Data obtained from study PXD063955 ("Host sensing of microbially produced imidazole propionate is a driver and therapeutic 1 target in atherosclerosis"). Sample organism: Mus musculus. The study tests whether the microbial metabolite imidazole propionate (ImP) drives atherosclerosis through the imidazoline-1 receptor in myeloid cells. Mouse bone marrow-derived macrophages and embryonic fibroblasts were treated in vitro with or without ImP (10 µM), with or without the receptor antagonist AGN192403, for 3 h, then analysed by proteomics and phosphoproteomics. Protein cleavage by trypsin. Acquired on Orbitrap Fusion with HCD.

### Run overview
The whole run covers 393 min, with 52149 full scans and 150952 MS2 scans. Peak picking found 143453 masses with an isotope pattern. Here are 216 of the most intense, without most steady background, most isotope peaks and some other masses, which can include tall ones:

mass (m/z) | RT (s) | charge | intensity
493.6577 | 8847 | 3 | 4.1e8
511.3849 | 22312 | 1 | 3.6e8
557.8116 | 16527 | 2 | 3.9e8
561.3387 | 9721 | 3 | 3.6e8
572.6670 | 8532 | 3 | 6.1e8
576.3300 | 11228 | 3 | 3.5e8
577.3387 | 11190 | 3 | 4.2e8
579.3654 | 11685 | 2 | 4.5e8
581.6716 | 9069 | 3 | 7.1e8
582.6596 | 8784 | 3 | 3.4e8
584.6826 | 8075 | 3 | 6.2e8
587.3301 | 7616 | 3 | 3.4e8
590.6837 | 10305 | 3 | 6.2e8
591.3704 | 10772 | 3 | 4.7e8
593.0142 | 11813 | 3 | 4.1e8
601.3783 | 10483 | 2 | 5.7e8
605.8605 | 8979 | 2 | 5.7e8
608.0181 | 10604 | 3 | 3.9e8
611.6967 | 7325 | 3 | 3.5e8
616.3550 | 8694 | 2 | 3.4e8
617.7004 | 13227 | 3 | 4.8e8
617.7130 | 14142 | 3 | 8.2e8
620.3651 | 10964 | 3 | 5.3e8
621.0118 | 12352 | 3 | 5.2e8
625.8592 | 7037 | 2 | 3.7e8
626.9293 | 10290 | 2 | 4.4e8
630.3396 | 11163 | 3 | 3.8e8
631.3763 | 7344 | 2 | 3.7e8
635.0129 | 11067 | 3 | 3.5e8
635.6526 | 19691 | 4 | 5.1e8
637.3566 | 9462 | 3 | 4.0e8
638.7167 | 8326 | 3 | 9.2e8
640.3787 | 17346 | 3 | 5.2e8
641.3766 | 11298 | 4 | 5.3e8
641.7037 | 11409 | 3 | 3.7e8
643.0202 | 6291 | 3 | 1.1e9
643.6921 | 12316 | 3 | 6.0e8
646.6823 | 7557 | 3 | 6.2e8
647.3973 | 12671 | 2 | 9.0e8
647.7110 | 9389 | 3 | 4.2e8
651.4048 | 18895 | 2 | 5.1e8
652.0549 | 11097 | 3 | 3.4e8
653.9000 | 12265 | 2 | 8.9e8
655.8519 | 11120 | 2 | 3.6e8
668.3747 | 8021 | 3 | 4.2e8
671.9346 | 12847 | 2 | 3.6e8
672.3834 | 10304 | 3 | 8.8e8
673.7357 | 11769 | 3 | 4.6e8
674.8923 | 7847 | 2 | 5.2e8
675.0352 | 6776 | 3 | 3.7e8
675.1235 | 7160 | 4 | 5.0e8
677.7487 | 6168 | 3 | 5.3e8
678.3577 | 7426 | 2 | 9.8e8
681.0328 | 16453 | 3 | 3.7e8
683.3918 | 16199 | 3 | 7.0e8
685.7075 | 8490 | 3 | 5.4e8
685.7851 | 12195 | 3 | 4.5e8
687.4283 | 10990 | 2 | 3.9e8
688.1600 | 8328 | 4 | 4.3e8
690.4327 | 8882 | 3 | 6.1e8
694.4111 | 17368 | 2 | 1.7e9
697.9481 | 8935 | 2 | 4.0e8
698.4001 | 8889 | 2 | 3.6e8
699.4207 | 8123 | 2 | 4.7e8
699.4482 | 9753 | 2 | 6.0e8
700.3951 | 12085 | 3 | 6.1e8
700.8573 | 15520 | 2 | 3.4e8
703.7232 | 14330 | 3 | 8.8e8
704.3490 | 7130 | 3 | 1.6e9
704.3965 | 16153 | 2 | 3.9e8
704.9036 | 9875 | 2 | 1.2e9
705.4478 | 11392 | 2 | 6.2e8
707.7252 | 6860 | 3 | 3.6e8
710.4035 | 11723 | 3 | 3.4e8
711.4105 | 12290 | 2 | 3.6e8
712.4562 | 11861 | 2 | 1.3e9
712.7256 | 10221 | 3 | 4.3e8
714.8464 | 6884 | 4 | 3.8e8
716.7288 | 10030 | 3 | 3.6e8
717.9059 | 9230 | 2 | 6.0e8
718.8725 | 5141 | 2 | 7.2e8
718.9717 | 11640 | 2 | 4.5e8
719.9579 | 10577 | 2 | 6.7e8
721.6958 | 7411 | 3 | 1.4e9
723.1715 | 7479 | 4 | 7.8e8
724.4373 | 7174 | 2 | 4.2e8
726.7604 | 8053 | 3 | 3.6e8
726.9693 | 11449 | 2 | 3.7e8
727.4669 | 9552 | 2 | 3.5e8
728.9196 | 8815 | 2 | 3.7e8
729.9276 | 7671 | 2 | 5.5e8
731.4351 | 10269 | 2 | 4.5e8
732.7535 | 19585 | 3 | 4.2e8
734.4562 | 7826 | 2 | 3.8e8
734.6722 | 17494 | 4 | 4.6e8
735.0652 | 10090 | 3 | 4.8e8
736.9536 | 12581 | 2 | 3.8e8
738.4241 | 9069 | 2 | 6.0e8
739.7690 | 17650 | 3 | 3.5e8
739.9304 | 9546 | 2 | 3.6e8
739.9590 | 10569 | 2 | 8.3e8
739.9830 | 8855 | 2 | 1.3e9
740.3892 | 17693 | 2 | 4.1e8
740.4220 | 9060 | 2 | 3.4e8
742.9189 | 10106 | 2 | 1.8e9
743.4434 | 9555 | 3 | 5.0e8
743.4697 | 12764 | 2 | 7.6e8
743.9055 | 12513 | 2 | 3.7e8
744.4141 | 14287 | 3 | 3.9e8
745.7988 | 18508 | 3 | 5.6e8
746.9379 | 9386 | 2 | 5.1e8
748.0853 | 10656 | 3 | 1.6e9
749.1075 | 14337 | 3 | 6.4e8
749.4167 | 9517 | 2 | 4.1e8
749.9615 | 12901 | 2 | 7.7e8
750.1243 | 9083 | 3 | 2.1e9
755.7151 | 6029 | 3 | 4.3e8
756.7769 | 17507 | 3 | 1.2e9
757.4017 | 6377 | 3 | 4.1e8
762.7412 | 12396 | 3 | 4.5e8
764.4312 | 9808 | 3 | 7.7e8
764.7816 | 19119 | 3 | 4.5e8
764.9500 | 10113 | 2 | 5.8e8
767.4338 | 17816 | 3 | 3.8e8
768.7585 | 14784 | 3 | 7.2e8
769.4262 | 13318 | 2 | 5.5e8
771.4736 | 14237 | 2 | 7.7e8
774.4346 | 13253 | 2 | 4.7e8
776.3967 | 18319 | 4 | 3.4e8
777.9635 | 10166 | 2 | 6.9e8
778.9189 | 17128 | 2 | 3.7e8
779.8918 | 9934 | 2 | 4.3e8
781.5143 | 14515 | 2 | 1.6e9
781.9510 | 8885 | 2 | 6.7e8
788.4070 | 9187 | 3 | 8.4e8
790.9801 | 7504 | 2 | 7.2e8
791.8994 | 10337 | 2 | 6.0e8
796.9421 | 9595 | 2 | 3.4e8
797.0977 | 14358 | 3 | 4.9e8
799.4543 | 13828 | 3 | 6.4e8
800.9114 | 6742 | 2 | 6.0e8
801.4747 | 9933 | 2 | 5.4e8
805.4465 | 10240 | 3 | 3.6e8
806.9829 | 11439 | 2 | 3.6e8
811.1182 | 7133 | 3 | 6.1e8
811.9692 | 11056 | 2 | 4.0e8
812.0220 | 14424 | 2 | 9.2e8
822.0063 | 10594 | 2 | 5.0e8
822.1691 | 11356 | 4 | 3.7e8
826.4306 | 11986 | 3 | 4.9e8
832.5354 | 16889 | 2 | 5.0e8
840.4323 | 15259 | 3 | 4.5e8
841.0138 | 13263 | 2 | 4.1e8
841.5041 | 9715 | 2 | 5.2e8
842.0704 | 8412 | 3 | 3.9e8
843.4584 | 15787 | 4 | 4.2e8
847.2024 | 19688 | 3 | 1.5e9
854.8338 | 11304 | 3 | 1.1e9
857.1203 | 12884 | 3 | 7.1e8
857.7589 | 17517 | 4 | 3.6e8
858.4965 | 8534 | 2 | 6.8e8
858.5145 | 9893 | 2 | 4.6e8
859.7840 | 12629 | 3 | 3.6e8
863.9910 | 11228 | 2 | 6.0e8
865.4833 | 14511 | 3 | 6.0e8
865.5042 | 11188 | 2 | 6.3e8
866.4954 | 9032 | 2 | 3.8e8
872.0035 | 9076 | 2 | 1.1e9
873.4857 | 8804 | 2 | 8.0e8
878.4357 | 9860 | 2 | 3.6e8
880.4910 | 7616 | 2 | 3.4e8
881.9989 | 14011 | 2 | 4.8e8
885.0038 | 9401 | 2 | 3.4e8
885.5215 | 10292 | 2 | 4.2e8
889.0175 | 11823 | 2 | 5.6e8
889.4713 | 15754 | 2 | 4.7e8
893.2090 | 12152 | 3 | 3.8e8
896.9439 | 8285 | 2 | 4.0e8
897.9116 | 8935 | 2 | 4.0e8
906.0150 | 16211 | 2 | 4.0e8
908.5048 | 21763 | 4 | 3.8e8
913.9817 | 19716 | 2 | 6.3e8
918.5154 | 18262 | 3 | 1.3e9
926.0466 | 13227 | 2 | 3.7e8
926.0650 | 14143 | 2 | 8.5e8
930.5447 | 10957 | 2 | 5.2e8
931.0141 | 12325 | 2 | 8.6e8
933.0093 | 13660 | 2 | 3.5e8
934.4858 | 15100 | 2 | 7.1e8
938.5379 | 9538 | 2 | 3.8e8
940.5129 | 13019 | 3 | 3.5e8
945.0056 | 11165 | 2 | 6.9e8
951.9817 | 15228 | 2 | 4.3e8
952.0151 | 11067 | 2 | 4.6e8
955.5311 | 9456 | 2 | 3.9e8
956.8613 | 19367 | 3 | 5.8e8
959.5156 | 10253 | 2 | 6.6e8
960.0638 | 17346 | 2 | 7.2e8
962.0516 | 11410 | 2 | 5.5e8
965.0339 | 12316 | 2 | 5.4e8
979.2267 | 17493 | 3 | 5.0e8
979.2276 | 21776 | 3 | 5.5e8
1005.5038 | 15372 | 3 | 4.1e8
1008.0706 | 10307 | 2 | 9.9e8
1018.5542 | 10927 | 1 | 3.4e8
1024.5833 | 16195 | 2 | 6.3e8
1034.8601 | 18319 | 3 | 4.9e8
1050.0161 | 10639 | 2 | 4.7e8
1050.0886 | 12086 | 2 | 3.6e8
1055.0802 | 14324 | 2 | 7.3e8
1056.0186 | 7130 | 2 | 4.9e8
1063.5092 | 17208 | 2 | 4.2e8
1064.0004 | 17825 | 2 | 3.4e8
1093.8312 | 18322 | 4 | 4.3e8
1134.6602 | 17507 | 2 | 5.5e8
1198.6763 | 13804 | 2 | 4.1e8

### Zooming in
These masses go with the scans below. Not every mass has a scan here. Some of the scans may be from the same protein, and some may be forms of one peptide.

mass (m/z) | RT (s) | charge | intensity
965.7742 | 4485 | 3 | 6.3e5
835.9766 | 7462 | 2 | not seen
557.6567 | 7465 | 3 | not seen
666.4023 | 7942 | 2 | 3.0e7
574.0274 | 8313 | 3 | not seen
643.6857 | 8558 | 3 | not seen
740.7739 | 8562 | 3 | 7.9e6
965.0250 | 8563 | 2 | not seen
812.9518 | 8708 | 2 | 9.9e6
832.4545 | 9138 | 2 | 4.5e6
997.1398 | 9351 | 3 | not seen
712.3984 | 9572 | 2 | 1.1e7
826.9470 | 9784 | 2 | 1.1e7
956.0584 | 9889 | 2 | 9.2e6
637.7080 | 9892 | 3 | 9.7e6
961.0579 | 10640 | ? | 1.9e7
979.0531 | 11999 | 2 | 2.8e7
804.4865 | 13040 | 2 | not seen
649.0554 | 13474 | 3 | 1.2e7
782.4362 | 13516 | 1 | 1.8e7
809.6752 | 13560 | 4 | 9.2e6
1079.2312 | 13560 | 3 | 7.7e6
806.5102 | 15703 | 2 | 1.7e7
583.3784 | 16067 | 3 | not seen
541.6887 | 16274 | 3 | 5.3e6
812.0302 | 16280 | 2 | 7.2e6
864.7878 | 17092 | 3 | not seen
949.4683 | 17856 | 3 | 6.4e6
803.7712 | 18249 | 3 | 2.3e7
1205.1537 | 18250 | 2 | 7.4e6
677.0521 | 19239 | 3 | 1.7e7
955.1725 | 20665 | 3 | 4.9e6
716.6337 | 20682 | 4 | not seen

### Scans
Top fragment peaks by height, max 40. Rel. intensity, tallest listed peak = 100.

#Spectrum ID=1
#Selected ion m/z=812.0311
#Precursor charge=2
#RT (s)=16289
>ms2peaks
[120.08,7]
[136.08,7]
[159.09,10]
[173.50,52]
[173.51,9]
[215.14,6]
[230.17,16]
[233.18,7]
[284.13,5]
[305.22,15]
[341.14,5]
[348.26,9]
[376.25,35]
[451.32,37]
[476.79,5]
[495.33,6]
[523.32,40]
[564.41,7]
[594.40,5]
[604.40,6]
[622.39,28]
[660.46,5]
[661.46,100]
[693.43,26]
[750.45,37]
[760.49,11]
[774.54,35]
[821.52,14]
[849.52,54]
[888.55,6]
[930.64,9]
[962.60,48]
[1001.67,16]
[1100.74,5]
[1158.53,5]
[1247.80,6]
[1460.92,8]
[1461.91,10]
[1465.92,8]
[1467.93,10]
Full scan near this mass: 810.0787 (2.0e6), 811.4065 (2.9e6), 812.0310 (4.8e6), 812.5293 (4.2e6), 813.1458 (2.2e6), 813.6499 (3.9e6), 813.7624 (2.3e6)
Proposed sequence: (+304.21)-AFVAGVLPLK(+304.21) (confidence 0.99)
Protein: RNA 3'-terminal phosphate cyclase (RtcA, Q9D7H3)
Fragment annotation:
| m/z | ion |
|---|---|
| 120.08 | imm(F) |
| 305.22 | whole tag |
| 348.26 | a1 |
| 376.25 | b1 |
| 451.32 | y1 |
| 495.33 | a2 |
| 523.32 | b2 |
| 564.41 | y2 |
| 594.40 | a3 |
| 622.39 | b3 |
| 661.46 | y3 |
| 693.43 | b4 |
| 750.45 | b5 |
| 774.54 | y4 |
| 821.52 | a6 |
| 849.52 | b6 |
| 930.64 | y6 |
| 962.60 | b7 |
| 1001.67 | y7 |
| 1100.74 | y8 |
| 1247.80 | y9 |

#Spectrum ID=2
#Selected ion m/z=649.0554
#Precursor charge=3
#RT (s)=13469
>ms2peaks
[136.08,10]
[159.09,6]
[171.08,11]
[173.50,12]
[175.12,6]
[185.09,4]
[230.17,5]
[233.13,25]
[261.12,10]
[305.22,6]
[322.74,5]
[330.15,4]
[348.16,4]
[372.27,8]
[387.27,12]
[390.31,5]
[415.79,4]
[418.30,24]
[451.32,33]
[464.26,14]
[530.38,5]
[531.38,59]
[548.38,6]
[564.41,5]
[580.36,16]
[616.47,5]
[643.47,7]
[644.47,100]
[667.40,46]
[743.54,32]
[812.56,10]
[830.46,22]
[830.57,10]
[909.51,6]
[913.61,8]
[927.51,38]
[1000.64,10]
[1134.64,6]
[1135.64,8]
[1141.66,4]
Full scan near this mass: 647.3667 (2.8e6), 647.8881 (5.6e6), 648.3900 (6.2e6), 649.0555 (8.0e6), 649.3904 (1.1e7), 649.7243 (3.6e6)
Proposed sequence: (+304.21)-LLIVSTSPYSEK(+304.21) (confidence 0.99)
Protein: RuvB-like 2 (Ruvbl2, Q9WTM5)
Fragment annotation:
| m/z | ion |
|---|---|
| 136.08 | imm(Y) |
| 185.09 | int SP |
| 233.13 | int PY-28 |
| 261.12 | int PY |
| 305.22 | whole tag |
| 330.15 | int SPY-18 |
| 348.16 | int SPY |
| 390.31 | a1 |
| 418.30 | b1 |
| 451.32 | y1 |
| 464.26 | y5^2+ |
| 531.38 | b2 |
| 580.36 | y2 |
| 616.47 | a3 |
| 644.47 | b3 |
| 667.40 | y3 |
| 743.54 | b4 |
| 812.56 | b5-18 |
| 830.46 | y4 |
| 830.57 | b5 |
| 909.51 | y5-18 |
| 913.61 | b6-18 |
| 927.51 | y5 |
| 1000.64 | b7-18 |

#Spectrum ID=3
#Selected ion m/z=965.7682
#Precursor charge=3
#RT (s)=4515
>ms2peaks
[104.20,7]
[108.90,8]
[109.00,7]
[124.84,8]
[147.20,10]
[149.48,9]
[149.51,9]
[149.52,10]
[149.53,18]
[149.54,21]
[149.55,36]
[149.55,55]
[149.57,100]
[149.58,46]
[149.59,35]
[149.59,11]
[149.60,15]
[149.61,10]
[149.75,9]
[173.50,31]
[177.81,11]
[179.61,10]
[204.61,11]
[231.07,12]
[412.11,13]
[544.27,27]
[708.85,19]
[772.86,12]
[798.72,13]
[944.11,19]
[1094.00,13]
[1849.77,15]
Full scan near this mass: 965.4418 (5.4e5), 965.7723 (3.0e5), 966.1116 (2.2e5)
Proposed sequence: not identified

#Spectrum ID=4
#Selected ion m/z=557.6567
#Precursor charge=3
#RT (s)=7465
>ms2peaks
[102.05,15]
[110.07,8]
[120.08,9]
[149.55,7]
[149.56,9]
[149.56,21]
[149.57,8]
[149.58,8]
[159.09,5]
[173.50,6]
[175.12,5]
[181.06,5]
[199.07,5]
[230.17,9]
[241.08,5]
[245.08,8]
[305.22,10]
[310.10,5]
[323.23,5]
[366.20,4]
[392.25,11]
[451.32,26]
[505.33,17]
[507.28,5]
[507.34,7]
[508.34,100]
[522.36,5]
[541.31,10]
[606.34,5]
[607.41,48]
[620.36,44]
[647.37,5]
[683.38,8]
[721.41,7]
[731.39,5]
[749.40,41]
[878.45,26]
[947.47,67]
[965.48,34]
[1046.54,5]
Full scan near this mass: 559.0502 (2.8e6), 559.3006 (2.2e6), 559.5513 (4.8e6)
Proposed sequence: (+304.21)-SLDEESVVGK(+304.21) (confidence 0.99)
Protein: Phospholipid scramblase 1 (Plscr1, Q9JJ00)
Fragment annotation:
| m/z | ion |
|---|---|
| 102.05 | imm(E) |
| 245.08 | int DE |
| 305.22 | whole tag |
| 392.25 | b1 |
| 451.32 | y1 |
| 505.33 | b2 |
| 508.34 | y2 |
| 607.41 | y3 |
| 620.36 | b3 |
| 721.41 | a4 |
| 731.39 | b4-18 |
| 749.40 | b4 |
| 878.45 | b5 |
| 947.47 | b6-18 |
| 965.48 | b6 |
| 1046.54 | b7-18 |

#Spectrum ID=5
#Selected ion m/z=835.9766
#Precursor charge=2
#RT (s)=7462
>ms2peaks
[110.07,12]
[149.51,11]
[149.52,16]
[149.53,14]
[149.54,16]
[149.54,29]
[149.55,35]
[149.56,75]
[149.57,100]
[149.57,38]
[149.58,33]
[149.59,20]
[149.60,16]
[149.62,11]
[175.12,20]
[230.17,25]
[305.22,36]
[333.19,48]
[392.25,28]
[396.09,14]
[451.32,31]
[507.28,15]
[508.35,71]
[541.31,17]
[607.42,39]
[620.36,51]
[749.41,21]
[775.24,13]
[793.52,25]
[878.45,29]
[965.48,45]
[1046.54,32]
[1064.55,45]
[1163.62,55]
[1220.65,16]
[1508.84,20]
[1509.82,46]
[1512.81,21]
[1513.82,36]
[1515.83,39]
The same neutral mass as scan 4, in a different charge state and at about the same time. Recurring here: that scan's b1, b3, b4, b5, b6, y1, y2 and y3.
Proposed sequence: (+304.21)-SLDEESVVGK(+304.21) (confidence 0.99)
Protein: Phospholipid scramblase 1 (Plscr1, Q9JJ00)
Fragment annotation:
| m/z | ion |
|---|---|
| 305.22 | whole tag |
| 392.25 | b1 |
| 451.32 | y1 |
| 508.35 | y2 |
| 607.42 | y3 |
| 620.36 | b3 |
| 749.41 | b4 |
| 793.52 | y5 |
| 878.45 | b5 |
| 965.48 | b6 |
| 1046.54 | b7-18 |
| 1064.55 | b7 |
| 1163.62 | b8 |
| 1220.65 | b9 |

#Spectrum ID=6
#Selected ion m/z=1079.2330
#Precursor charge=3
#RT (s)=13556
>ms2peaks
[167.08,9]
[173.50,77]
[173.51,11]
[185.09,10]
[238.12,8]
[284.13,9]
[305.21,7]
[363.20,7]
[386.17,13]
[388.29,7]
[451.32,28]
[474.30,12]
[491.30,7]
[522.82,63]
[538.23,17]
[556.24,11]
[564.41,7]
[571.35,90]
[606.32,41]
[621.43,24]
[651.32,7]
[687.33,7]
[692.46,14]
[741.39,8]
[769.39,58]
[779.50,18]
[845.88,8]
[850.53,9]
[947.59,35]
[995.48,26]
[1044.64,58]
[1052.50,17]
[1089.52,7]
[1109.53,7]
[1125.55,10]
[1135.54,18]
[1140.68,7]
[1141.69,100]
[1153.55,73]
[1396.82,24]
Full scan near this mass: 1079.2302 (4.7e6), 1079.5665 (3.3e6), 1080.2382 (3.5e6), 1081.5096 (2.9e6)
Proposed sequence: (+304.21)-WDYPEGTPSGGSSTLPSAPPPASAGLK(+304.21) (confidence 0.99)
Protein: Negative regulator of P-body association (Nbdy, A0A0N4SUI7)
Fragment annotation:
| m/z | ion |
|---|---|
| 167.08 | int PS-18 |
| 185.09 | int PS |
| 284.13 | int PEG |
| 305.21 | whole tag |
| 363.20 | int APPP |
| 386.17 | int PSGGS |
| 451.32 | y1 |
| 474.30 | y7^2+ |
| 491.30 | b1 |
| 522.82 | y8^2+ |
| 564.41 | y2 |
| 571.35 | y9^2+ |
| 606.32 | b2 |
| 621.43 | y3 |
| 692.46 | y4 |
| 741.39 | a3 |
| 769.39 | b3 |
| 779.50 | y5 |
| 850.53 | y6 |
| 947.59 | y7 |
| 995.48 | b5 |
| 1044.64 | y8 |
| 1052.50 | b6 |
| 1125.55 | a7 |
| 1135.54 | b7-18 |
| 1141.69 | y9 |
| 1153.55 | b7 |
| 1396.82 | y12 |

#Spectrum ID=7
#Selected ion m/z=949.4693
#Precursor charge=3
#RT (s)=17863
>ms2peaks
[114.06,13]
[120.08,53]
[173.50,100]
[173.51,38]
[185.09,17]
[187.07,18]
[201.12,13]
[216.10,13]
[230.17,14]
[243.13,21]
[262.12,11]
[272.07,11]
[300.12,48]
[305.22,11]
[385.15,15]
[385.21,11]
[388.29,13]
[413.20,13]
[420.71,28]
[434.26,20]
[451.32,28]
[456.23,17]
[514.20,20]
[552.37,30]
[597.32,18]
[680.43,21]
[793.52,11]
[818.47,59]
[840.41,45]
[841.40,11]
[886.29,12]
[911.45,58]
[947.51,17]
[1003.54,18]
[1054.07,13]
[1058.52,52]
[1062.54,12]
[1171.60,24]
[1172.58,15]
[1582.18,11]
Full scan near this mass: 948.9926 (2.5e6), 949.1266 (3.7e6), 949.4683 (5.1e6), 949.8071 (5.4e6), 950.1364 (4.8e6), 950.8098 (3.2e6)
Proposed sequence: (+304.21)-EYQDAFLFNELK(+304.21)GETMDTS (confidence 0.90)
Protein: RuvB-like 2 (Ruvbl2, Q9WTM5)
Fragment annotation:
| m/z | ion |
|---|---|
| 120.08 | imm(F) |
| 305.22 | whole tag |
| 434.26 | b1 |
| 597.32 | b2 |
| 840.41 | b4 |
| 911.45 | b5 |
| 1054.07 | b12^2+ |
| 1058.52 | b6 |
| 1171.60 | b7 |
| 1172.58 | y8 |

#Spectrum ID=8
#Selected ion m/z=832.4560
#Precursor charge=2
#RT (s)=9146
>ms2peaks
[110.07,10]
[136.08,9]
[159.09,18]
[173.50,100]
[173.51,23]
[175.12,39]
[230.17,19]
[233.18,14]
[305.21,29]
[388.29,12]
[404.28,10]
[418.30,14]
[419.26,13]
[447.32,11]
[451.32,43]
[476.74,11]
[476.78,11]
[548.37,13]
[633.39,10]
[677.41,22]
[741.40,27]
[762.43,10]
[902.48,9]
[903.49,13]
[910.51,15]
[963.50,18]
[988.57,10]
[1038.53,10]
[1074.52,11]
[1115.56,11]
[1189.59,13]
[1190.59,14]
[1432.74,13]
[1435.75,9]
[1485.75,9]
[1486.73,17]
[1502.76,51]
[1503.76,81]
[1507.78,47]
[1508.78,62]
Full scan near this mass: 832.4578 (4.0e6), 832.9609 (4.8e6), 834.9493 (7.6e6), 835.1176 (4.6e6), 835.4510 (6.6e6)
Proposed sequence: (+304.21)-GISAENSWQIVR (confidence 0.90)
Protein: PX domain-containing protein kinase-like protein (Pxk, Q8BX57)
Fragment annotation:
| m/z | ion |
|---|---|
| 159.09 | imm(W) |
| 175.12 | y1 |
| 305.21 | whole tag |
| 447.32 | a2 |
| 633.39 | b4 |
| 762.43 | b5 |
| 902.48 | y7 |
| 963.50 | b7 |
| 1189.59 | y10 |
| 1190.59 | y10 isotope |

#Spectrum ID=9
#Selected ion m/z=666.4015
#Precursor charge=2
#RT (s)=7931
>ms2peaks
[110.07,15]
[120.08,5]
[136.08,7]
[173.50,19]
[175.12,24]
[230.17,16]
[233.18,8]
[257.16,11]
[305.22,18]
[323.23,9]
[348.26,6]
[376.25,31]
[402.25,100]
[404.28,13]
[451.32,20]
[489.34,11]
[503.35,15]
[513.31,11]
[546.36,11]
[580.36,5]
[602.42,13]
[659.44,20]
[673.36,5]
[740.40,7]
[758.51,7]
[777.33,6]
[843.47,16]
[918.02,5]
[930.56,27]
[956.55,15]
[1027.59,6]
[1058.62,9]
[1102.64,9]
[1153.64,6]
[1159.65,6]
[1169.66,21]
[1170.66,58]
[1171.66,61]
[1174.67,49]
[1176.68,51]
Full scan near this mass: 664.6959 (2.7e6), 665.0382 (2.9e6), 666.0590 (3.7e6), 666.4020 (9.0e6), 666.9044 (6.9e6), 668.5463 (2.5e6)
Proposed sequence: (+304.21)-AIGIVGDAGVR (confidence 0.99)
Protein: V-type proton ATPase 16 kDa proteolipid subunit c (Atp6v0c, P63082)
Fragment annotation:
| m/z | ion |
|---|---|
| 175.12 | y1 |
| 257.16 | y2-17 |
| 305.22 | whole tag |
| 348.26 | a1 |
| 376.25 | b1 |
| 402.25 | y4 |
| 489.34 | b2 |
| 546.36 | b3 |
| 659.44 | b4 |
| 673.36 | y7 |
| 758.51 | b5 |
| 843.47 | y9 |
| 930.56 | b7 |
| 956.55 | y10 |
| 1058.62 | b9 |

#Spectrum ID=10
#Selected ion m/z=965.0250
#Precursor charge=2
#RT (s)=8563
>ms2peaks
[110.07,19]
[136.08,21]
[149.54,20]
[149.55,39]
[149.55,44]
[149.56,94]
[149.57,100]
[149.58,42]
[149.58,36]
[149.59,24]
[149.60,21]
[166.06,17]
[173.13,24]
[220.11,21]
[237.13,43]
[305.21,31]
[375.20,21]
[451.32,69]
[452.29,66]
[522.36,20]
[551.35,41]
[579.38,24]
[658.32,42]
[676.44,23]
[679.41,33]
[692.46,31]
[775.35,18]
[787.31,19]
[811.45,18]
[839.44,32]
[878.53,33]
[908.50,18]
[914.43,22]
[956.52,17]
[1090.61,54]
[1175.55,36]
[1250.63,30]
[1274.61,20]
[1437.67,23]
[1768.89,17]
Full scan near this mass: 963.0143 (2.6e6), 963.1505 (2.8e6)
Proposed sequence: (+304.21)-FVQC(+57.02)PDGELQK(+304.21) (confidence 0.99)
Protein: RuvB-like 2 (Ruvbl2, Q9WTM5)
Fragment annotation:
| m/z | ion |
|---|---|
| 305.21 | whole tag |
| 451.32 | y1 |
| 452.29 | b1 |
| 551.35 | b2 |
| 579.38 | y2 |
| 679.41 | b3 |
| 692.46 | y3 |
| 811.45 | a4 |
| 839.44 | b4 |
| 878.53 | y5 |
| 956.52 | precursor-17^2+ |
| 1090.61 | y7 |
| 1250.63 | y8 |

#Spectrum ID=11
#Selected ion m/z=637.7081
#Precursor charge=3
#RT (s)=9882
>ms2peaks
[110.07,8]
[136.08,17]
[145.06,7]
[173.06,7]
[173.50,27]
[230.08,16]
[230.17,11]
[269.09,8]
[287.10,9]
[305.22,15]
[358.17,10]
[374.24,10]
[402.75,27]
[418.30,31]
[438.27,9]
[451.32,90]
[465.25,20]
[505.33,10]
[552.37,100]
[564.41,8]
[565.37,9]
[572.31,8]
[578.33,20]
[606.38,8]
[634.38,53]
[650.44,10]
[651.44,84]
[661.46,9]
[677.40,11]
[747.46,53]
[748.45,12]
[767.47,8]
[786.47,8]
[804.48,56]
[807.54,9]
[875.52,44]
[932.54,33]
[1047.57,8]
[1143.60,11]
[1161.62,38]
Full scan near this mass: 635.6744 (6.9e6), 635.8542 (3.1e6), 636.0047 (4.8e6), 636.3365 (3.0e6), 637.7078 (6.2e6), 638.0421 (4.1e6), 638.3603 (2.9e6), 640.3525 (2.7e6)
Proposed sequence: (+304.21)-ISELGAGN(+0.98)GGVVTK(+304.21) (confidence 0.98)
Protein: Dual specificity mitogen-activated protein kinase kinase 2 (Map2k2, Q63932)
Fragment annotation:
| m/z | ion |
|---|---|
| 145.06 | int GN(+0.98)-28 |
| 173.06 | int GN(+0.98) |
| 230.08 | int GN(+0.98)G |
| 287.10 | int GN(+0.98)GG |
| 305.22 | whole tag |
| 418.30 | b1 |
| 451.32 | y1 |
| 505.33 | b2 |
| 552.37 | y2 |
| 606.38 | a3 |
| 634.38 | b3 |
| 651.44 | y3 |
| 747.46 | b4 |
| 786.47 | b5-18 |
| 804.48 | b5 |
| 807.54 | y5 |
| 875.52 | b6 |
| 932.54 | b7 |
| 1047.57 | b8 |
| 1143.60 | b10-18 |
| 1161.62 | b10 |

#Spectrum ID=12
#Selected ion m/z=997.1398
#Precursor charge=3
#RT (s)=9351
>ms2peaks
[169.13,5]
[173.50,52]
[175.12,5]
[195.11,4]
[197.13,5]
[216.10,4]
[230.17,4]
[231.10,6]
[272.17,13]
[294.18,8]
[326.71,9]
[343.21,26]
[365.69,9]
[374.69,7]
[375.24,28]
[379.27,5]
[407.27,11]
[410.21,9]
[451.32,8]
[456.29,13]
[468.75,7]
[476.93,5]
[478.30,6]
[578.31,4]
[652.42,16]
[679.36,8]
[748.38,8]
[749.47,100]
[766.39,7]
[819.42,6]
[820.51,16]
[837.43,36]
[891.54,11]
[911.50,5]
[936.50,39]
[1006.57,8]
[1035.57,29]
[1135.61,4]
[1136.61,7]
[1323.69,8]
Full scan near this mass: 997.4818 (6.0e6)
Proposed sequence: (+304.21)-GSETSAVVTEEDDDDEDAAPPVIAPR (confidence 0.99)
Protein: Serine/threonine-protein kinase PAK 2 (Pak2, Q8CIN4)
Fragment annotation:
| m/z | ion |
|---|---|
| 169.13 | int PV-28 |
| 175.12 | y1 |
| 195.11 | int PP |
| 197.13 | int PV |
| 231.10 | int ET |
| 272.17 | y2 |
| 294.18 | int PPV |
| 326.71 | y6^2+ |
| 343.21 | y3 |
| 375.24 | y7^2+ |
| 407.27 | int PPVI |
| 456.29 | y4 |
| 478.30 | int PPVIA |
| 578.31 | b3 |
| 652.42 | y6 |
| 679.36 | b4 |
| 748.38 | b5-18 |
| 749.47 | y7 |
| 766.39 | b5 |
| 819.42 | b6-18 |
| 820.51 | y8 |
| 837.43 | b6 |
| 891.54 | y9 |
| 936.50 | b7 |
| 1006.57 | y10 |
| 1035.57 | b8 |
| 1135.61 | y11 |
| 1136.61 | b9 |

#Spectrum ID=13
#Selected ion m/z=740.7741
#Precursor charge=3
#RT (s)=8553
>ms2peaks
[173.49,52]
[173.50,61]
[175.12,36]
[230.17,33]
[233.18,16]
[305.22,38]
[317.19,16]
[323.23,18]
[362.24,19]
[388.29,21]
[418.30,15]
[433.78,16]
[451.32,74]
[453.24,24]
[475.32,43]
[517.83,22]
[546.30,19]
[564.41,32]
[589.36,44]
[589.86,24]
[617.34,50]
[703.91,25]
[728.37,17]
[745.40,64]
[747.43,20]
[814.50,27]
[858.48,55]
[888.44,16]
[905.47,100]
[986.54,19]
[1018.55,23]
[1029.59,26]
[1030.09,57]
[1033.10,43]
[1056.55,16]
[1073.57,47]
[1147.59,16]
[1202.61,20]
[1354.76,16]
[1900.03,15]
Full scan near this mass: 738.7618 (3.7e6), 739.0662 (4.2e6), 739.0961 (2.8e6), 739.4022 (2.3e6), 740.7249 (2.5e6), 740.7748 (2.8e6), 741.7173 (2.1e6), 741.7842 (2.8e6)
Proposed sequence: (+304.21)-EK(+304.21)PAGSIDSYLK(+304.21) (confidence 0.99)
Protein: Uncharacterized protein KIAA0513 (Kiaa0513, Q8R0A7)
Fragment annotation:
| m/z | ion |
|---|---|
| 305.22 | whole tag |
| 433.78 | b2^2+ |
| 451.32 | y1 |
| 517.83 | b4^2+ |
| 564.41 | y2 |
| 589.86 | b6^2+ |
| 703.91 | b8^2+ |
| 747.43 | b9^2+ |
| 814.50 | y4 |
| 1354.76 | y10 |

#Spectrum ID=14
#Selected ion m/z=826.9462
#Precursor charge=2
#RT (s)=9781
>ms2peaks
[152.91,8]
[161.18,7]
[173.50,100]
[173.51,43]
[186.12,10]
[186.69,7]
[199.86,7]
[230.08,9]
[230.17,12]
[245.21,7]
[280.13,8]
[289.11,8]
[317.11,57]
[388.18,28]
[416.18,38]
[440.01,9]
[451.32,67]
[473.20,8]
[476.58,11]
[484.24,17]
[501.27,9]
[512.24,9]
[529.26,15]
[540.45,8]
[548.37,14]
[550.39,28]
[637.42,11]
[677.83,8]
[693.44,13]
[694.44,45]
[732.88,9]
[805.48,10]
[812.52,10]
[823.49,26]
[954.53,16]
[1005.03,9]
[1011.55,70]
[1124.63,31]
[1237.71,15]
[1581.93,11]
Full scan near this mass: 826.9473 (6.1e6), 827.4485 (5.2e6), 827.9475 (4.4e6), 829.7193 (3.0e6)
Proposed sequence: SDNVLLGMEGSVK(+304.21) (confidence 0.99)
Protein: Serine/threonine-protein kinase PAK 2 (Pak2, Q8CIN4)
Fragment annotation:
| m/z | ion |
|---|---|
| 230.08 | int DN |
| 289.11 | a3 |
| 317.11 | b3 |
| 388.18 | a4 |
| 416.18 | b4 |
| 451.32 | y1 |
| 501.27 | a5 |
| 512.24 | b5-17 |
| 529.26 | b5 |
| 550.39 | y2 |
| 637.42 | y3 |
| 694.44 | y4 |
| 805.48 | y5-18 |
| 823.49 | y5 |
| 954.53 | y6 |
| 1011.55 | y7 |
| 1124.63 | y8 |
| 1237.71 | y9 |

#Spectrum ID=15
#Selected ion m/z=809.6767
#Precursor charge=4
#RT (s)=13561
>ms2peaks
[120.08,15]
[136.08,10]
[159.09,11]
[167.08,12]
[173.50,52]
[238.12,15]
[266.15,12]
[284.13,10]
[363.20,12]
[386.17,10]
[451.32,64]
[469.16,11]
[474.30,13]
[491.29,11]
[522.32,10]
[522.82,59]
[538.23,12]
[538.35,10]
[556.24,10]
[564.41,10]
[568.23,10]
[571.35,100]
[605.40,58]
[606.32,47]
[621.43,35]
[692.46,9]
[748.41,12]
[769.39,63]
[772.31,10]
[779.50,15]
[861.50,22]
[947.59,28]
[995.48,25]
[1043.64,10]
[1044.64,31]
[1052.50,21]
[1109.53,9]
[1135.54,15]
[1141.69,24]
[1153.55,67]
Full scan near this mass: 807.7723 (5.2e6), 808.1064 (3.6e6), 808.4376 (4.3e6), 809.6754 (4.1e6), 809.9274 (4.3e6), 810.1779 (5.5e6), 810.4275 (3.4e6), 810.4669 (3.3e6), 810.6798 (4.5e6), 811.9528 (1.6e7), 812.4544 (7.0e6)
Same neutral mass as scan 6, at another charge and at about the same time. The peaks in common include scan 6's y4, y5, y7, y7^2+, y8, y8^2+, y9 and y9^2+.
Proposed sequence: (+304.21)-WDYPEGTPSGGSSTLPSAPPPASAGLK(+304.21) (confidence 0.99)
Protein: Negative regulator of P-body association (Nbdy, A0A0N4SUI7)
Fragment annotation:
| m/z | ion |
|---|---|
| 136.08 | imm(Y) |
| 159.09 | imm(W) |
| 266.15 | int APP |
| 284.13 | int PEG |
| 363.20 | int APPP |
| 386.17 | int PSGGS |
| 451.32 | y1 |
| 474.30 | y7^2+ |
| 491.29 | b1 |
| 522.82 | y8^2+ |
| 564.41 | y2 |
| 571.35 | y9^2+ |
| 606.32 | b2 |
| 621.43 | y3 |
| 692.46 | y4 |
| 769.39 | b3 |
| 779.50 | y5 |
| 947.59 | y7 |
| 995.48 | b5 |
| 1044.64 | y8 |
| 1052.50 | b6 |
| 1135.54 | b7-18 |
| 1141.69 | y9 |
| 1153.55 | b7 |

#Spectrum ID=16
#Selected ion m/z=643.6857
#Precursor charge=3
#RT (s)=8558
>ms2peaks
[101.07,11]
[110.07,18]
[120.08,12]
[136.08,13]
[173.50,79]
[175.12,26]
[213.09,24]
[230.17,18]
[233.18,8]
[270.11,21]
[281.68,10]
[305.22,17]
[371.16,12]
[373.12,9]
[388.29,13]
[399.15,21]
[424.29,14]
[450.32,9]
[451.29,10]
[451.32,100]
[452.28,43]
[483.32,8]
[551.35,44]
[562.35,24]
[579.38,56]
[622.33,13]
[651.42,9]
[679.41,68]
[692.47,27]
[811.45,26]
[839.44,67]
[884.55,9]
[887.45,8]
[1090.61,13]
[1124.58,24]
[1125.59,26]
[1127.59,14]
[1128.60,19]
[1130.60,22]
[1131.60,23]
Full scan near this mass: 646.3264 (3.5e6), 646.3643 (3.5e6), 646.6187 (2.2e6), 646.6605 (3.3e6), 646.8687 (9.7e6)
Same neutral mass as scan 10, in a different charge state and at about the same time. Shared peaks include scan 10's b1, b2, b3, b4, y1, y2, y3 and y7.
Proposed sequence: (+304.21)-FVQC(+57.02)PDGELQK(+304.21) (confidence 0.99)
Protein: RuvB-like 2 (Ruvbl2, Q9WTM5)
Fragment annotation:
| m/z | ion |
|---|---|
| 101.07 | imm(Q) |
| 120.08 | imm(F) |
| 213.09 | int PD |
| 270.11 | int PDG |
| 281.68 | y2-17^2+ |
| 305.22 | whole tag |
| 373.12 | int C(+57.02)PD |
| 399.15 | int PDGE |
| 424.29 | a1 |
| 451.32 | y1 |
| 452.28 | b1 |
| 551.35 | b2 |
| 562.35 | y2-17 |
| 579.38 | y2 |
| 651.42 | a3 |
| 679.41 | b3 |
| 692.47 | y3 |
| 811.45 | a4 |
| 839.44 | b4 |
| 1090.61 | y7 |

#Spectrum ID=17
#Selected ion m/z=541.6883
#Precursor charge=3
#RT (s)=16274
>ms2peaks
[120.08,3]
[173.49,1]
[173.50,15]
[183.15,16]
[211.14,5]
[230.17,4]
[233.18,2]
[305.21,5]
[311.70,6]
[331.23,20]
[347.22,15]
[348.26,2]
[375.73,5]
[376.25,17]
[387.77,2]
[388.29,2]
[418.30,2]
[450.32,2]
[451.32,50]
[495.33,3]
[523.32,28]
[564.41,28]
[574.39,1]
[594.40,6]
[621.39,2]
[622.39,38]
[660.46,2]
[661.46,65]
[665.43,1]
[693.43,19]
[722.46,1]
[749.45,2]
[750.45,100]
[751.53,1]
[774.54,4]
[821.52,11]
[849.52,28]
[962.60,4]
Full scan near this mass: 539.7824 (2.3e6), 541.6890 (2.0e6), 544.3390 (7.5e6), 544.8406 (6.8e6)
Same neutral mass as scan 1, at another charge and at about the same time. Shared peaks include that scan's b4, b5, b6, b7, y1, y2, y3 and y4.
Proposed sequence: (+304.21)-AFVAGVLPLK(+304.21) (confidence 0.99)
Protein: RNA 3'-terminal phosphate cyclase (RtcA, Q9D7H3)
Fragment annotation:
| m/z | ion |
|---|---|
| 120.08 | imm(F) |
| 183.15 | int LP-28 |
| 211.14 | int LP |
| 305.21 | whole tag |
| 331.23 | y3^2+ |
| 348.26 | a1 |
| 376.25 | b1 |
| 387.77 | y4^2+ |
| 451.32 | y1 |
| 495.33 | a2 |
| 523.32 | b2 |
| 564.41 | y2 |
| 594.40 | a3 |
| 622.39 | b3 |
| 661.46 | y3 |
| 665.43 | a4 |
| 693.43 | b4 |
| 722.46 | a5 |
| 750.45 | b5 |
| 774.54 | y4 |
| 821.52 | a6 |
| 849.52 | b6 |
| 962.60 | b7 |

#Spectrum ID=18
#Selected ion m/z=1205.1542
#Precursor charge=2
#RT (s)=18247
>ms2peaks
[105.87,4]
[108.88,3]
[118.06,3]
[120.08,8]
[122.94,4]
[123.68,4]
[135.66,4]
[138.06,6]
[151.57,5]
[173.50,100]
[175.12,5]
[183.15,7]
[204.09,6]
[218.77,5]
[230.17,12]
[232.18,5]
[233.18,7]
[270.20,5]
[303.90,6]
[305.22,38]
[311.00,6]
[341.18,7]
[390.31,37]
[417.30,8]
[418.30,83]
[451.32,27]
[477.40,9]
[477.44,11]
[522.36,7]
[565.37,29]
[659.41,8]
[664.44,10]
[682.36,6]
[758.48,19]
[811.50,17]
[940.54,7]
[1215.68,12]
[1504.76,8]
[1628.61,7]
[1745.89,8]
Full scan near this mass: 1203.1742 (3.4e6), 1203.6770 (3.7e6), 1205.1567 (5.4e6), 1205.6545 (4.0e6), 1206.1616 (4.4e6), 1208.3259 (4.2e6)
Proposed sequence: (+304.21)-LPSGVFSSDFQEFVNK(+304.21) (confidence 0.99)
Protein: Dual specificity mitogen-activated protein kinase kinase 2 (Map2k2, Q63932)
Fragment annotation:
| m/z | ion |
|---|---|
| 120.08 | imm(F) |
| 305.22 | whole tag |
| 341.18 | int PSGV |
| 390.31 | a1 |
| 418.30 | b1 |
| 451.32 | y1 |
| 565.37 | y2 |
| 659.41 | b4 |
| 664.44 | y3 |
| 758.48 | b5 |
| 811.50 | y4 |
| 940.54 | y5 |
| 1215.68 | y7 |
| 1504.76 | y10 |
| 1745.89 | b13 |

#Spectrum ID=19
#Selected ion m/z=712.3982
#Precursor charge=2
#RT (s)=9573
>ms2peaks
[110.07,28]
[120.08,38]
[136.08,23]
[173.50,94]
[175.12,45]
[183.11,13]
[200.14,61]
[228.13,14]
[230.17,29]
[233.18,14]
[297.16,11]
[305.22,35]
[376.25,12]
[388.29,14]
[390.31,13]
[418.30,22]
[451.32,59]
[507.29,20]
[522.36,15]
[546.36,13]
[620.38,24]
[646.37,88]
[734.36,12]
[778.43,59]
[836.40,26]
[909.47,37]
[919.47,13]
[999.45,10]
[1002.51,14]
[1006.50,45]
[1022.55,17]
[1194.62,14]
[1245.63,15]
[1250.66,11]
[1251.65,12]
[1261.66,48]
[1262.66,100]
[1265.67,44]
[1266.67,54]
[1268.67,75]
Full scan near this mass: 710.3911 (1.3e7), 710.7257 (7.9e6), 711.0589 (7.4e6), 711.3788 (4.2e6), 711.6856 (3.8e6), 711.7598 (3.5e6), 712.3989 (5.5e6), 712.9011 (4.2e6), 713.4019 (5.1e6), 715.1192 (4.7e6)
Proposed sequence: (+304.21)-LSASDMLQVR (confidence 0.99)
Protein: WD repeat-containing protein 48 (Wdr48, Q8BH57)
Fragment annotation:
| m/z | ion |
|---|---|
| 175.12 | y1 |
| 305.22 | whole tag |
| 390.31 | a1 |
| 418.30 | b1 |
| 646.37 | y5 |
| 778.43 | b5 |
| 909.47 | b6 |
| 919.47 | y8 |
| 1006.50 | y9 |
| 1022.55 | b7 |

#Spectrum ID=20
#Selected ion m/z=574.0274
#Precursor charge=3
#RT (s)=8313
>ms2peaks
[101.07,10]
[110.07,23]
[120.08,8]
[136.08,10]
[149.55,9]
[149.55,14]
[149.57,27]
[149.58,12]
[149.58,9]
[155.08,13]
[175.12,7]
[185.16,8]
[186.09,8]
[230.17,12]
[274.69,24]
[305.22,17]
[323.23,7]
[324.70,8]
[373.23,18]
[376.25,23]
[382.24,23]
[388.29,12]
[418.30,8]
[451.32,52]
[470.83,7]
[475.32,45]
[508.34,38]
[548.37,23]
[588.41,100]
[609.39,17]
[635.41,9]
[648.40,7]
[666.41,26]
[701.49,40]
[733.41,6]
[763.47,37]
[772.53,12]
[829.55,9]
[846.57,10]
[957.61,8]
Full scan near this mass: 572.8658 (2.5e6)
Proposed sequence: (+304.21)-AVLIAGQPGTGK(+304.21) (confidence 0.99)
Protein: RuvB-like 2 (Ruvbl2, Q9WTM5)
Fragment annotation:
| m/z | ion |
|---|---|
| 101.07 | imm(Q) |
| 155.08 | int PG |
| 186.09 | int GQ |
| 305.22 | whole tag |
| 324.70 | y4-18^2+ |
| 373.23 | y5-18^2+ |
| 376.25 | b1 |
| 382.24 | y5^2+ |
| 451.32 | y1 |
| 475.32 | b2 |
| 508.34 | y2 |
| 588.41 | b3 |
| 609.39 | y3 |
| 648.40 | y4-18 |
| 666.41 | y4 |
| 701.49 | b4 |
| 763.47 | y5 |
| 772.53 | b5 |
| 829.55 | b6 |
| 957.61 | b7 |

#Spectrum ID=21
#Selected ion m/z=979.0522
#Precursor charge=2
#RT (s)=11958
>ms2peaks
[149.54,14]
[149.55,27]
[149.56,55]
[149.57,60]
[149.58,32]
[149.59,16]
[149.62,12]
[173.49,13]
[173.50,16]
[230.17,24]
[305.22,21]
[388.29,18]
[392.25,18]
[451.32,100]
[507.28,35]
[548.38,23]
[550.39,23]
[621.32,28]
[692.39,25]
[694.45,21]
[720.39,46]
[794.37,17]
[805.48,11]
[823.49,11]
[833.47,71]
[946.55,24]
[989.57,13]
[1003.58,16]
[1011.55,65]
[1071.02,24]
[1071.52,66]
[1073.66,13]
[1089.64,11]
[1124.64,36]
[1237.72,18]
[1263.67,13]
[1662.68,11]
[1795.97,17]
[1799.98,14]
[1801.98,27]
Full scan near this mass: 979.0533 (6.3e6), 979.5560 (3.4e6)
Compared with scan 14, the neutral mass is about 304.21 Da heavier. Recurring here: that scan's y1, y2, y4, y5, y7, y8 and y9. Shifted by that mass: scan 14's b3 to 621.32, b4 to 720.39, b5 to 833.47.
Proposed sequence: (+304.21)-SDNVLLGMEGSVK(+304.21) (confidence 0.99)
Protein: Serine/threonine-protein kinase PAK 2 (Pak2, Q8CIN4)
Fragment annotation:
| m/z | ion |
|---|---|
| 305.22 | whole tag |
| 392.25 | b1 |
| 451.32 | y1 |
| 507.28 | b2 |
| 550.39 | y2 |
| 621.32 | b3 |
| 692.39 | a4 |
| 694.45 | y4 |
| 720.39 | b4 |
| 805.48 | y5-18 |
| 823.49 | y5 |
| 833.47 | b5 |
| 946.55 | b6 |
| 1003.58 | b7 |
| 1011.55 | y7 |
| 1124.64 | y8 |
| 1237.72 | y9 |
| 1263.67 | b9 |

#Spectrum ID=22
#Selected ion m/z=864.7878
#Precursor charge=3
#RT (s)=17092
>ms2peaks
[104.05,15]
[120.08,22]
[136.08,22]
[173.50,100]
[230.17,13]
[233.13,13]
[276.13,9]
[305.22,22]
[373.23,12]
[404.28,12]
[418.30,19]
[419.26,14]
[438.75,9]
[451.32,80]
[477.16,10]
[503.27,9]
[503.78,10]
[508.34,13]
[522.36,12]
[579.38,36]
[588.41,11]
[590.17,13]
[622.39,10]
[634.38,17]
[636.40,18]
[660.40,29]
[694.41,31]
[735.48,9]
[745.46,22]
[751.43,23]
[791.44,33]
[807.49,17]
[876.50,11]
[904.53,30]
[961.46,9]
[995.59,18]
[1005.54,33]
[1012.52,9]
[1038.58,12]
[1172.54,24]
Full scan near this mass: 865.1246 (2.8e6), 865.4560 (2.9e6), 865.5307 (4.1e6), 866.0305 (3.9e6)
Proposed sequence: (+304.21)-IGFEC(+57.02)TC(+57.02)PAGFQLLDQK(+304.21) (confidence 0.99)
Protein: Low-density lipoprotein receptor-related protein 8 (Lrp8, Q924X6)
Fragment annotation:
| m/z | ion |
|---|---|
| 120.08 | imm(F) |
| 276.13 | int AGF |
| 305.22 | whole tag |
| 418.30 | b1 |
| 451.32 | y1 |
| 579.38 | y2 |
| 622.39 | b3 |
| 694.41 | y3 |
| 751.43 | b4 |
| 807.49 | y4 |
| 1012.52 | b6 |
| 1172.54 | b7 |

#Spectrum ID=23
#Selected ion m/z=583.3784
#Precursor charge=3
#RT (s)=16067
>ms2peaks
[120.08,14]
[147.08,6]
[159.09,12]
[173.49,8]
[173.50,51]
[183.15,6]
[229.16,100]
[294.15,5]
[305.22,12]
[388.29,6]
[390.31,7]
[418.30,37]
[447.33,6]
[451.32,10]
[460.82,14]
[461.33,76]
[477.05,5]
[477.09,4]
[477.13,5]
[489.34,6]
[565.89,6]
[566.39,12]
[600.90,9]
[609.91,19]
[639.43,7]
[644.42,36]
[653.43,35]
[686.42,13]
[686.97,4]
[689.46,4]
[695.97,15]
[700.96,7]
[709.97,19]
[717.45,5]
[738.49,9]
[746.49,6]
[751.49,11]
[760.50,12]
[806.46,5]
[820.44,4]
Proposed sequence: (+304.21)-LAK(+304.21)PLSSLTPL (confidence 0.65); else (+304.21)-IAK(+304.21)PLSSLTPL (confidence 0.35)
These differ only by I and L, which have the same mass.
Protein: Serine/threonine-protein kinase PAK 2 (Pak2, Q8CIN4) (or a close relative)
Fragment annotation for the first candidate:
| m/z | ion |
|---|---|
| 229.16 | y2 |
| 305.22 | whole tag |
| 390.31 | a1 |
| 418.30 | b1 |
| 461.33 | b3^2+ |
| 489.34 | b2 |
| 566.39 | b5^2+ |
| 600.90 | b6-18^2+ |
| 609.91 | b6^2+ |
| 644.42 | b7-18^2+ |
| 653.43 | b7^2+ |
| 700.96 | b8-18^2+ |
| 709.97 | b8^2+ |
| 751.49 | b9-18^2+ |
| 760.50 | b9^2+ |

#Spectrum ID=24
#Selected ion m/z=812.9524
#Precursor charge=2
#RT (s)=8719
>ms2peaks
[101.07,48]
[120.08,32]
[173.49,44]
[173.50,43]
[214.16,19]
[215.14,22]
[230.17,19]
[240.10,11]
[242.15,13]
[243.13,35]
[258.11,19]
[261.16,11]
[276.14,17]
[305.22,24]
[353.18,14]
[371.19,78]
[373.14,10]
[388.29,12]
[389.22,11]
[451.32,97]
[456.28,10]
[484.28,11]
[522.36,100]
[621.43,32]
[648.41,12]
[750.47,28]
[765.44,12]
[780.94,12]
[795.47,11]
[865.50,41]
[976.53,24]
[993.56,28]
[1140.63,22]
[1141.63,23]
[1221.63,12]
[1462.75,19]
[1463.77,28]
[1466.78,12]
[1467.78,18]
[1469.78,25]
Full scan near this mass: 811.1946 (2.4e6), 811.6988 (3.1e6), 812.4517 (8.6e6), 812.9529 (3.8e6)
Proposed sequence: (+304.21)-VNELIATGQYGR (confidence 0.60)
Protein: Large ribosomal subunit protein bL21m (Mrpl21, Q9D1N9), if the peptide is right
Fragment annotation:
| m/z | ion |
|---|---|
| 101.07 | imm(Q) |
| 305.22 | whole tag |
| 1221.63 | y11 |

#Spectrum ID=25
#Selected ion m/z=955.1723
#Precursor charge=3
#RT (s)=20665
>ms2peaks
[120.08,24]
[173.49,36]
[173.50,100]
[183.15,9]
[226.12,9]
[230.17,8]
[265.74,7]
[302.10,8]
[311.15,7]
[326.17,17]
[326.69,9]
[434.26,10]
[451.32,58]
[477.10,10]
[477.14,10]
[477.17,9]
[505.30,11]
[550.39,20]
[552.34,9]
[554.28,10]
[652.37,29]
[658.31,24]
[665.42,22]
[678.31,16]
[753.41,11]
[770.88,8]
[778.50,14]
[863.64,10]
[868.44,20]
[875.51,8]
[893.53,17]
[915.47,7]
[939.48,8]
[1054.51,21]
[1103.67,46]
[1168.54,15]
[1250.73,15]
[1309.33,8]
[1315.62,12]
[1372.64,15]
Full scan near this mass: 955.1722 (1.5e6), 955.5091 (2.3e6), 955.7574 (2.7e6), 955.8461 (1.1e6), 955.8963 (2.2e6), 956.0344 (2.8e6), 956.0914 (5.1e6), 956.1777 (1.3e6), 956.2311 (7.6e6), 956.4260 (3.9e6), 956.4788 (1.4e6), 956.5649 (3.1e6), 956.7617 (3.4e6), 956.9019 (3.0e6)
Proposed sequence: (+304.21)-EAFTDADNFGIQFPLDLDVK(+304.21) (confidence 0.99)
Protein: Phospholipid scramblase 1 (Plscr1, Q9JJ00)
Fragment annotation:
| m/z | ion |
|---|---|
| 120.08 | imm(F) |
| 302.10 | int DAD |
| 326.17 | int PLD |
| 434.26 | b1 |
| 451.32 | y1 |
| 505.30 | b2 |
| 550.39 | y2 |
| 552.34 | y7^2+ |
| 554.28 | int PLDLD |
| 652.37 | b3 |
| 665.42 | y3 |
| 753.41 | b4 |
| 778.50 | y4 |
| 868.44 | b5 |
| 875.51 | y5-18 |
| 893.53 | y5 |
| 939.48 | b6 |
| 1054.51 | b7 |
| 1103.67 | y7 |
| 1168.54 | b8 |
| 1250.73 | y8 |
| 1315.62 | b9 |
| 1372.64 | b10 |

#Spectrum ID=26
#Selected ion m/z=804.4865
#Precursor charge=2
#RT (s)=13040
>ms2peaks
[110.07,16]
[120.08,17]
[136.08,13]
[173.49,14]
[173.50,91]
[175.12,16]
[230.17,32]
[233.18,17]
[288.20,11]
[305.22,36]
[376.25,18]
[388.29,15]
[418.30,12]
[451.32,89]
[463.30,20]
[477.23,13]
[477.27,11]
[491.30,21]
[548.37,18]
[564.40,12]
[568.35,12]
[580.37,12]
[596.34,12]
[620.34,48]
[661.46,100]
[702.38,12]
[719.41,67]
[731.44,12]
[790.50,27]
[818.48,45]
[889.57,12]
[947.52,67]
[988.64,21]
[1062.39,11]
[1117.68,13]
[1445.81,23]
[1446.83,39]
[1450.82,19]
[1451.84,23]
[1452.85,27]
Proposed sequence: (+304.21)-WEVVEPLK(+304.21) (confidence 0.99)
Protein: PX domain-containing protein kinase-like protein (Pxk, Q8BX57)
Fragment annotation:
| m/z | ion |
|---|---|
| 305.22 | whole tag |
| 451.32 | y1 |
| 463.30 | a1 |
| 491.30 | b1 |
| 564.40 | y2 |
| 620.34 | b2 |
| 661.46 | y3 |
| 719.41 | b3 |
| 790.50 | y4 |
| 818.48 | b4 |
| 889.57 | y5 |
| 947.52 | b5 |
| 988.64 | y6 |
| 1117.68 | y7 |

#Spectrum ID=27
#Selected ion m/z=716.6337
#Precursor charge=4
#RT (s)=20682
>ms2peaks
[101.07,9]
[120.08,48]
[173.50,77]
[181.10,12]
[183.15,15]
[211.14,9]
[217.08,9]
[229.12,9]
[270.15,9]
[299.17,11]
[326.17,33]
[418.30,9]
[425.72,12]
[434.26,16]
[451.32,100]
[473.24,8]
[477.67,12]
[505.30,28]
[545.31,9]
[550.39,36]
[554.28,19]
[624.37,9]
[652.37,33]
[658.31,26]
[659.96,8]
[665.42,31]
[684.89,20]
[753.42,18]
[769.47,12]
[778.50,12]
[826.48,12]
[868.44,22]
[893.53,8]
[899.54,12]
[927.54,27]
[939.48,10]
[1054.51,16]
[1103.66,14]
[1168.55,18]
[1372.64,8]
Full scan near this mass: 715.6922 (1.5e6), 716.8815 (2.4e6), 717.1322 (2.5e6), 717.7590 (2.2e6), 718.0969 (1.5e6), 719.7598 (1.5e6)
Same neutral mass as scan 25, at another charge and at about the same time. Shared peaks include that scan's b8, b10, y1, y2, y3, y4, y5 and y7.
Proposed sequence: (+304.21)-EAFTDADNFGIQFPLDLDVK(+304.21) (confidence 0.99)
Protein: Phospholipid scramblase 1 (Plscr1, Q9JJ00)
Fragment annotation:
| m/z | ion |
|---|---|
| 101.07 | imm(Q) |
| 120.08 | imm(F) |
| 183.15 | int PL-28 |
| 211.14 | int PL |
| 217.08 | int TD |
| 229.12 | int LD |
| 299.17 | int GIQ |
| 326.17 | int PLD |
| 434.26 | b1 |
| 451.32 | y1 |
| 473.24 | int FPLD |
| 505.30 | b2 |
| 550.39 | y2 |
| 554.28 | int PLDLD |
| 624.37 | a3 |
| 652.37 | b3 |
| 665.42 | y3 |
| 753.42 | b4 |
| 778.50 | y4 |
| 868.44 | b5 |
| 893.53 | y5 |
| 939.48 | b6 |
| 1054.51 | b7 |
| 1103.66 | y7 |
| 1168.55 | b8 |
| 1372.64 | b10 |

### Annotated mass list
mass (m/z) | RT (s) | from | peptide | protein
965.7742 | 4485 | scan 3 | unlabelled | -
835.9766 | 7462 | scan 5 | (+304.21)-SLDEESVVGK(+304.21) | Plscr1
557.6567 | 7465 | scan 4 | (+304.21)-SLDEESVVGK(+304.21) | Plscr1
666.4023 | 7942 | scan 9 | (+304.21)-AIGIVGDAGVR | Atp6v0c
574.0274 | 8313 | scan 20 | (+304.21)-AVLIAGQPGTGK(+304.21) | Ruvbl2
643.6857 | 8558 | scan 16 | (+304.21)-FVQC(+57.02)PDGELQK(+304.21) | Ruvbl2
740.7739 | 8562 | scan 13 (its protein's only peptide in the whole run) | (+304.21)-EK(+304.21)PAGSIDSYLK(+304.21) | Kiaa0513 (rests on one peptide)
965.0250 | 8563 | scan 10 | (+304.21)-FVQC(+57.02)PDGELQK(+304.21) | Ruvbl2
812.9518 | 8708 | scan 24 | (+304.21)-VNELIATGQYGR (uncertain) | Mrpl21, if the peptide is right
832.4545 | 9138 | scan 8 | (+304.21)-GISAENSWQIVR | Pxk
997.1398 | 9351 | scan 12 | (+304.21)-GSETSAVVTEEDDDDEDAAPPVIAPR | Pak2
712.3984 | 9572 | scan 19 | (+304.21)-LSASDMLQVR | Wdr48
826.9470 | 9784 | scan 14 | SDNVLLGMEGSVK(+304.21) | Pak2
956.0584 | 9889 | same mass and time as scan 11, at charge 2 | (+304.21)-ISELGAGN(+0.98)GGVVTK(+304.21) | Map2k2
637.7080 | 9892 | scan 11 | (+304.21)-ISELGAGN(+0.98)GGVVTK(+304.21) | Map2k2
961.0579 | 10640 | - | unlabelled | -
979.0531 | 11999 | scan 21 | (+304.21)-SDNVLLGMEGSVK(+304.21) | Pak2
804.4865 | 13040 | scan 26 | (+304.21)-WEVVEPLK(+304.21) | Pxk
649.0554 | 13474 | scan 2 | (+304.21)-LLIVSTSPYSEK(+304.21) | Ruvbl2
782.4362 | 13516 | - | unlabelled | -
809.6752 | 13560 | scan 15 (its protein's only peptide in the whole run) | (+304.21)-WDYPEGTPSGGSSTLPSAPPPASAGLK(+304.21) | Nbdy (rests on one peptide)
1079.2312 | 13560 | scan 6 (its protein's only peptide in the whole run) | (+304.21)-WDYPEGTPSGGSSTLPSAPPPASAGLK(+304.21) | Nbdy (rests on one peptide)
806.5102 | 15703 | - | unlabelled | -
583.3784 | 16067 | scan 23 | (+304.21)-LAK(+304.21)PLSSLTPL (I or L uncertain) | Pak2 (or a close relative)
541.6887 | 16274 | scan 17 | (+304.21)-AFVAGVLPLK(+304.21) | RtcA
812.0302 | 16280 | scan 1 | (+304.21)-AFVAGVLPLK(+304.21) | RtcA
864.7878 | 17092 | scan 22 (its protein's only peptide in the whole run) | (+304.21)-IGFEC(+57.02)TC(+57.02)PAGFQLLDQK(+304.21) | Lrp8 (rests on one peptide)
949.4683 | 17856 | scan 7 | (+304.21)-EYQDAFLFNELK(+304.21)GETMDTS | Ruvbl2
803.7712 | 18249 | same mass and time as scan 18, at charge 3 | (+304.21)-LPSGVFSSDFQEFVNK(+304.21) | Map2k2
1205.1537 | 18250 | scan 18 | (+304.21)-LPSGVFSSDFQEFVNK(+304.21) | Map2k2
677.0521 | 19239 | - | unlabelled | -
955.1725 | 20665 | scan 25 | (+304.21)-EAFTDADNFGIQFPLDLDVK(+304.21) | Plscr1
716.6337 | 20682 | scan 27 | (+304.21)-EAFTDADNFGIQFPLDLDVK(+304.21) | Plscr1

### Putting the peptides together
- Scans 2, 7, 10, 16 and 20: 4 peptides of RuvB-like 2 (Ruvbl2, Q9WTM5). These scans cover residues 72-83, 224-234, 354-365 and 445-463 of its 463 residues.
- Scans 4, 5, 25 and 27: 2 peptides of Phospholipid scramblase 1 (Plscr1, Q9JJ00). These scans cover residues 258-267 and 278-297 of its 328 residues.
- Scans 8 and 26: 2 peptides of PX domain-containing protein kinase-like protein (Pxk, Q8BX57). These scans cover residues 43-54 and 146-153 of its 582 residues.
- Scans 11 and 18: 2 peptides of Dual specificity mitogen-activated protein kinase kinase 2 (Map2k2, Q63932). These scans cover residues 75-88 and 334-349 of its 401 residues.
- Scans 12, 14, 21 and 23: 3 peptides of Serine/threonine-protein kinase PAK 2 (Pak2, Q8CIN4). These scans cover residues 161-186, 371-383 and 502-512 of its 524 residues. 1 of the peptides could also come from a close relative.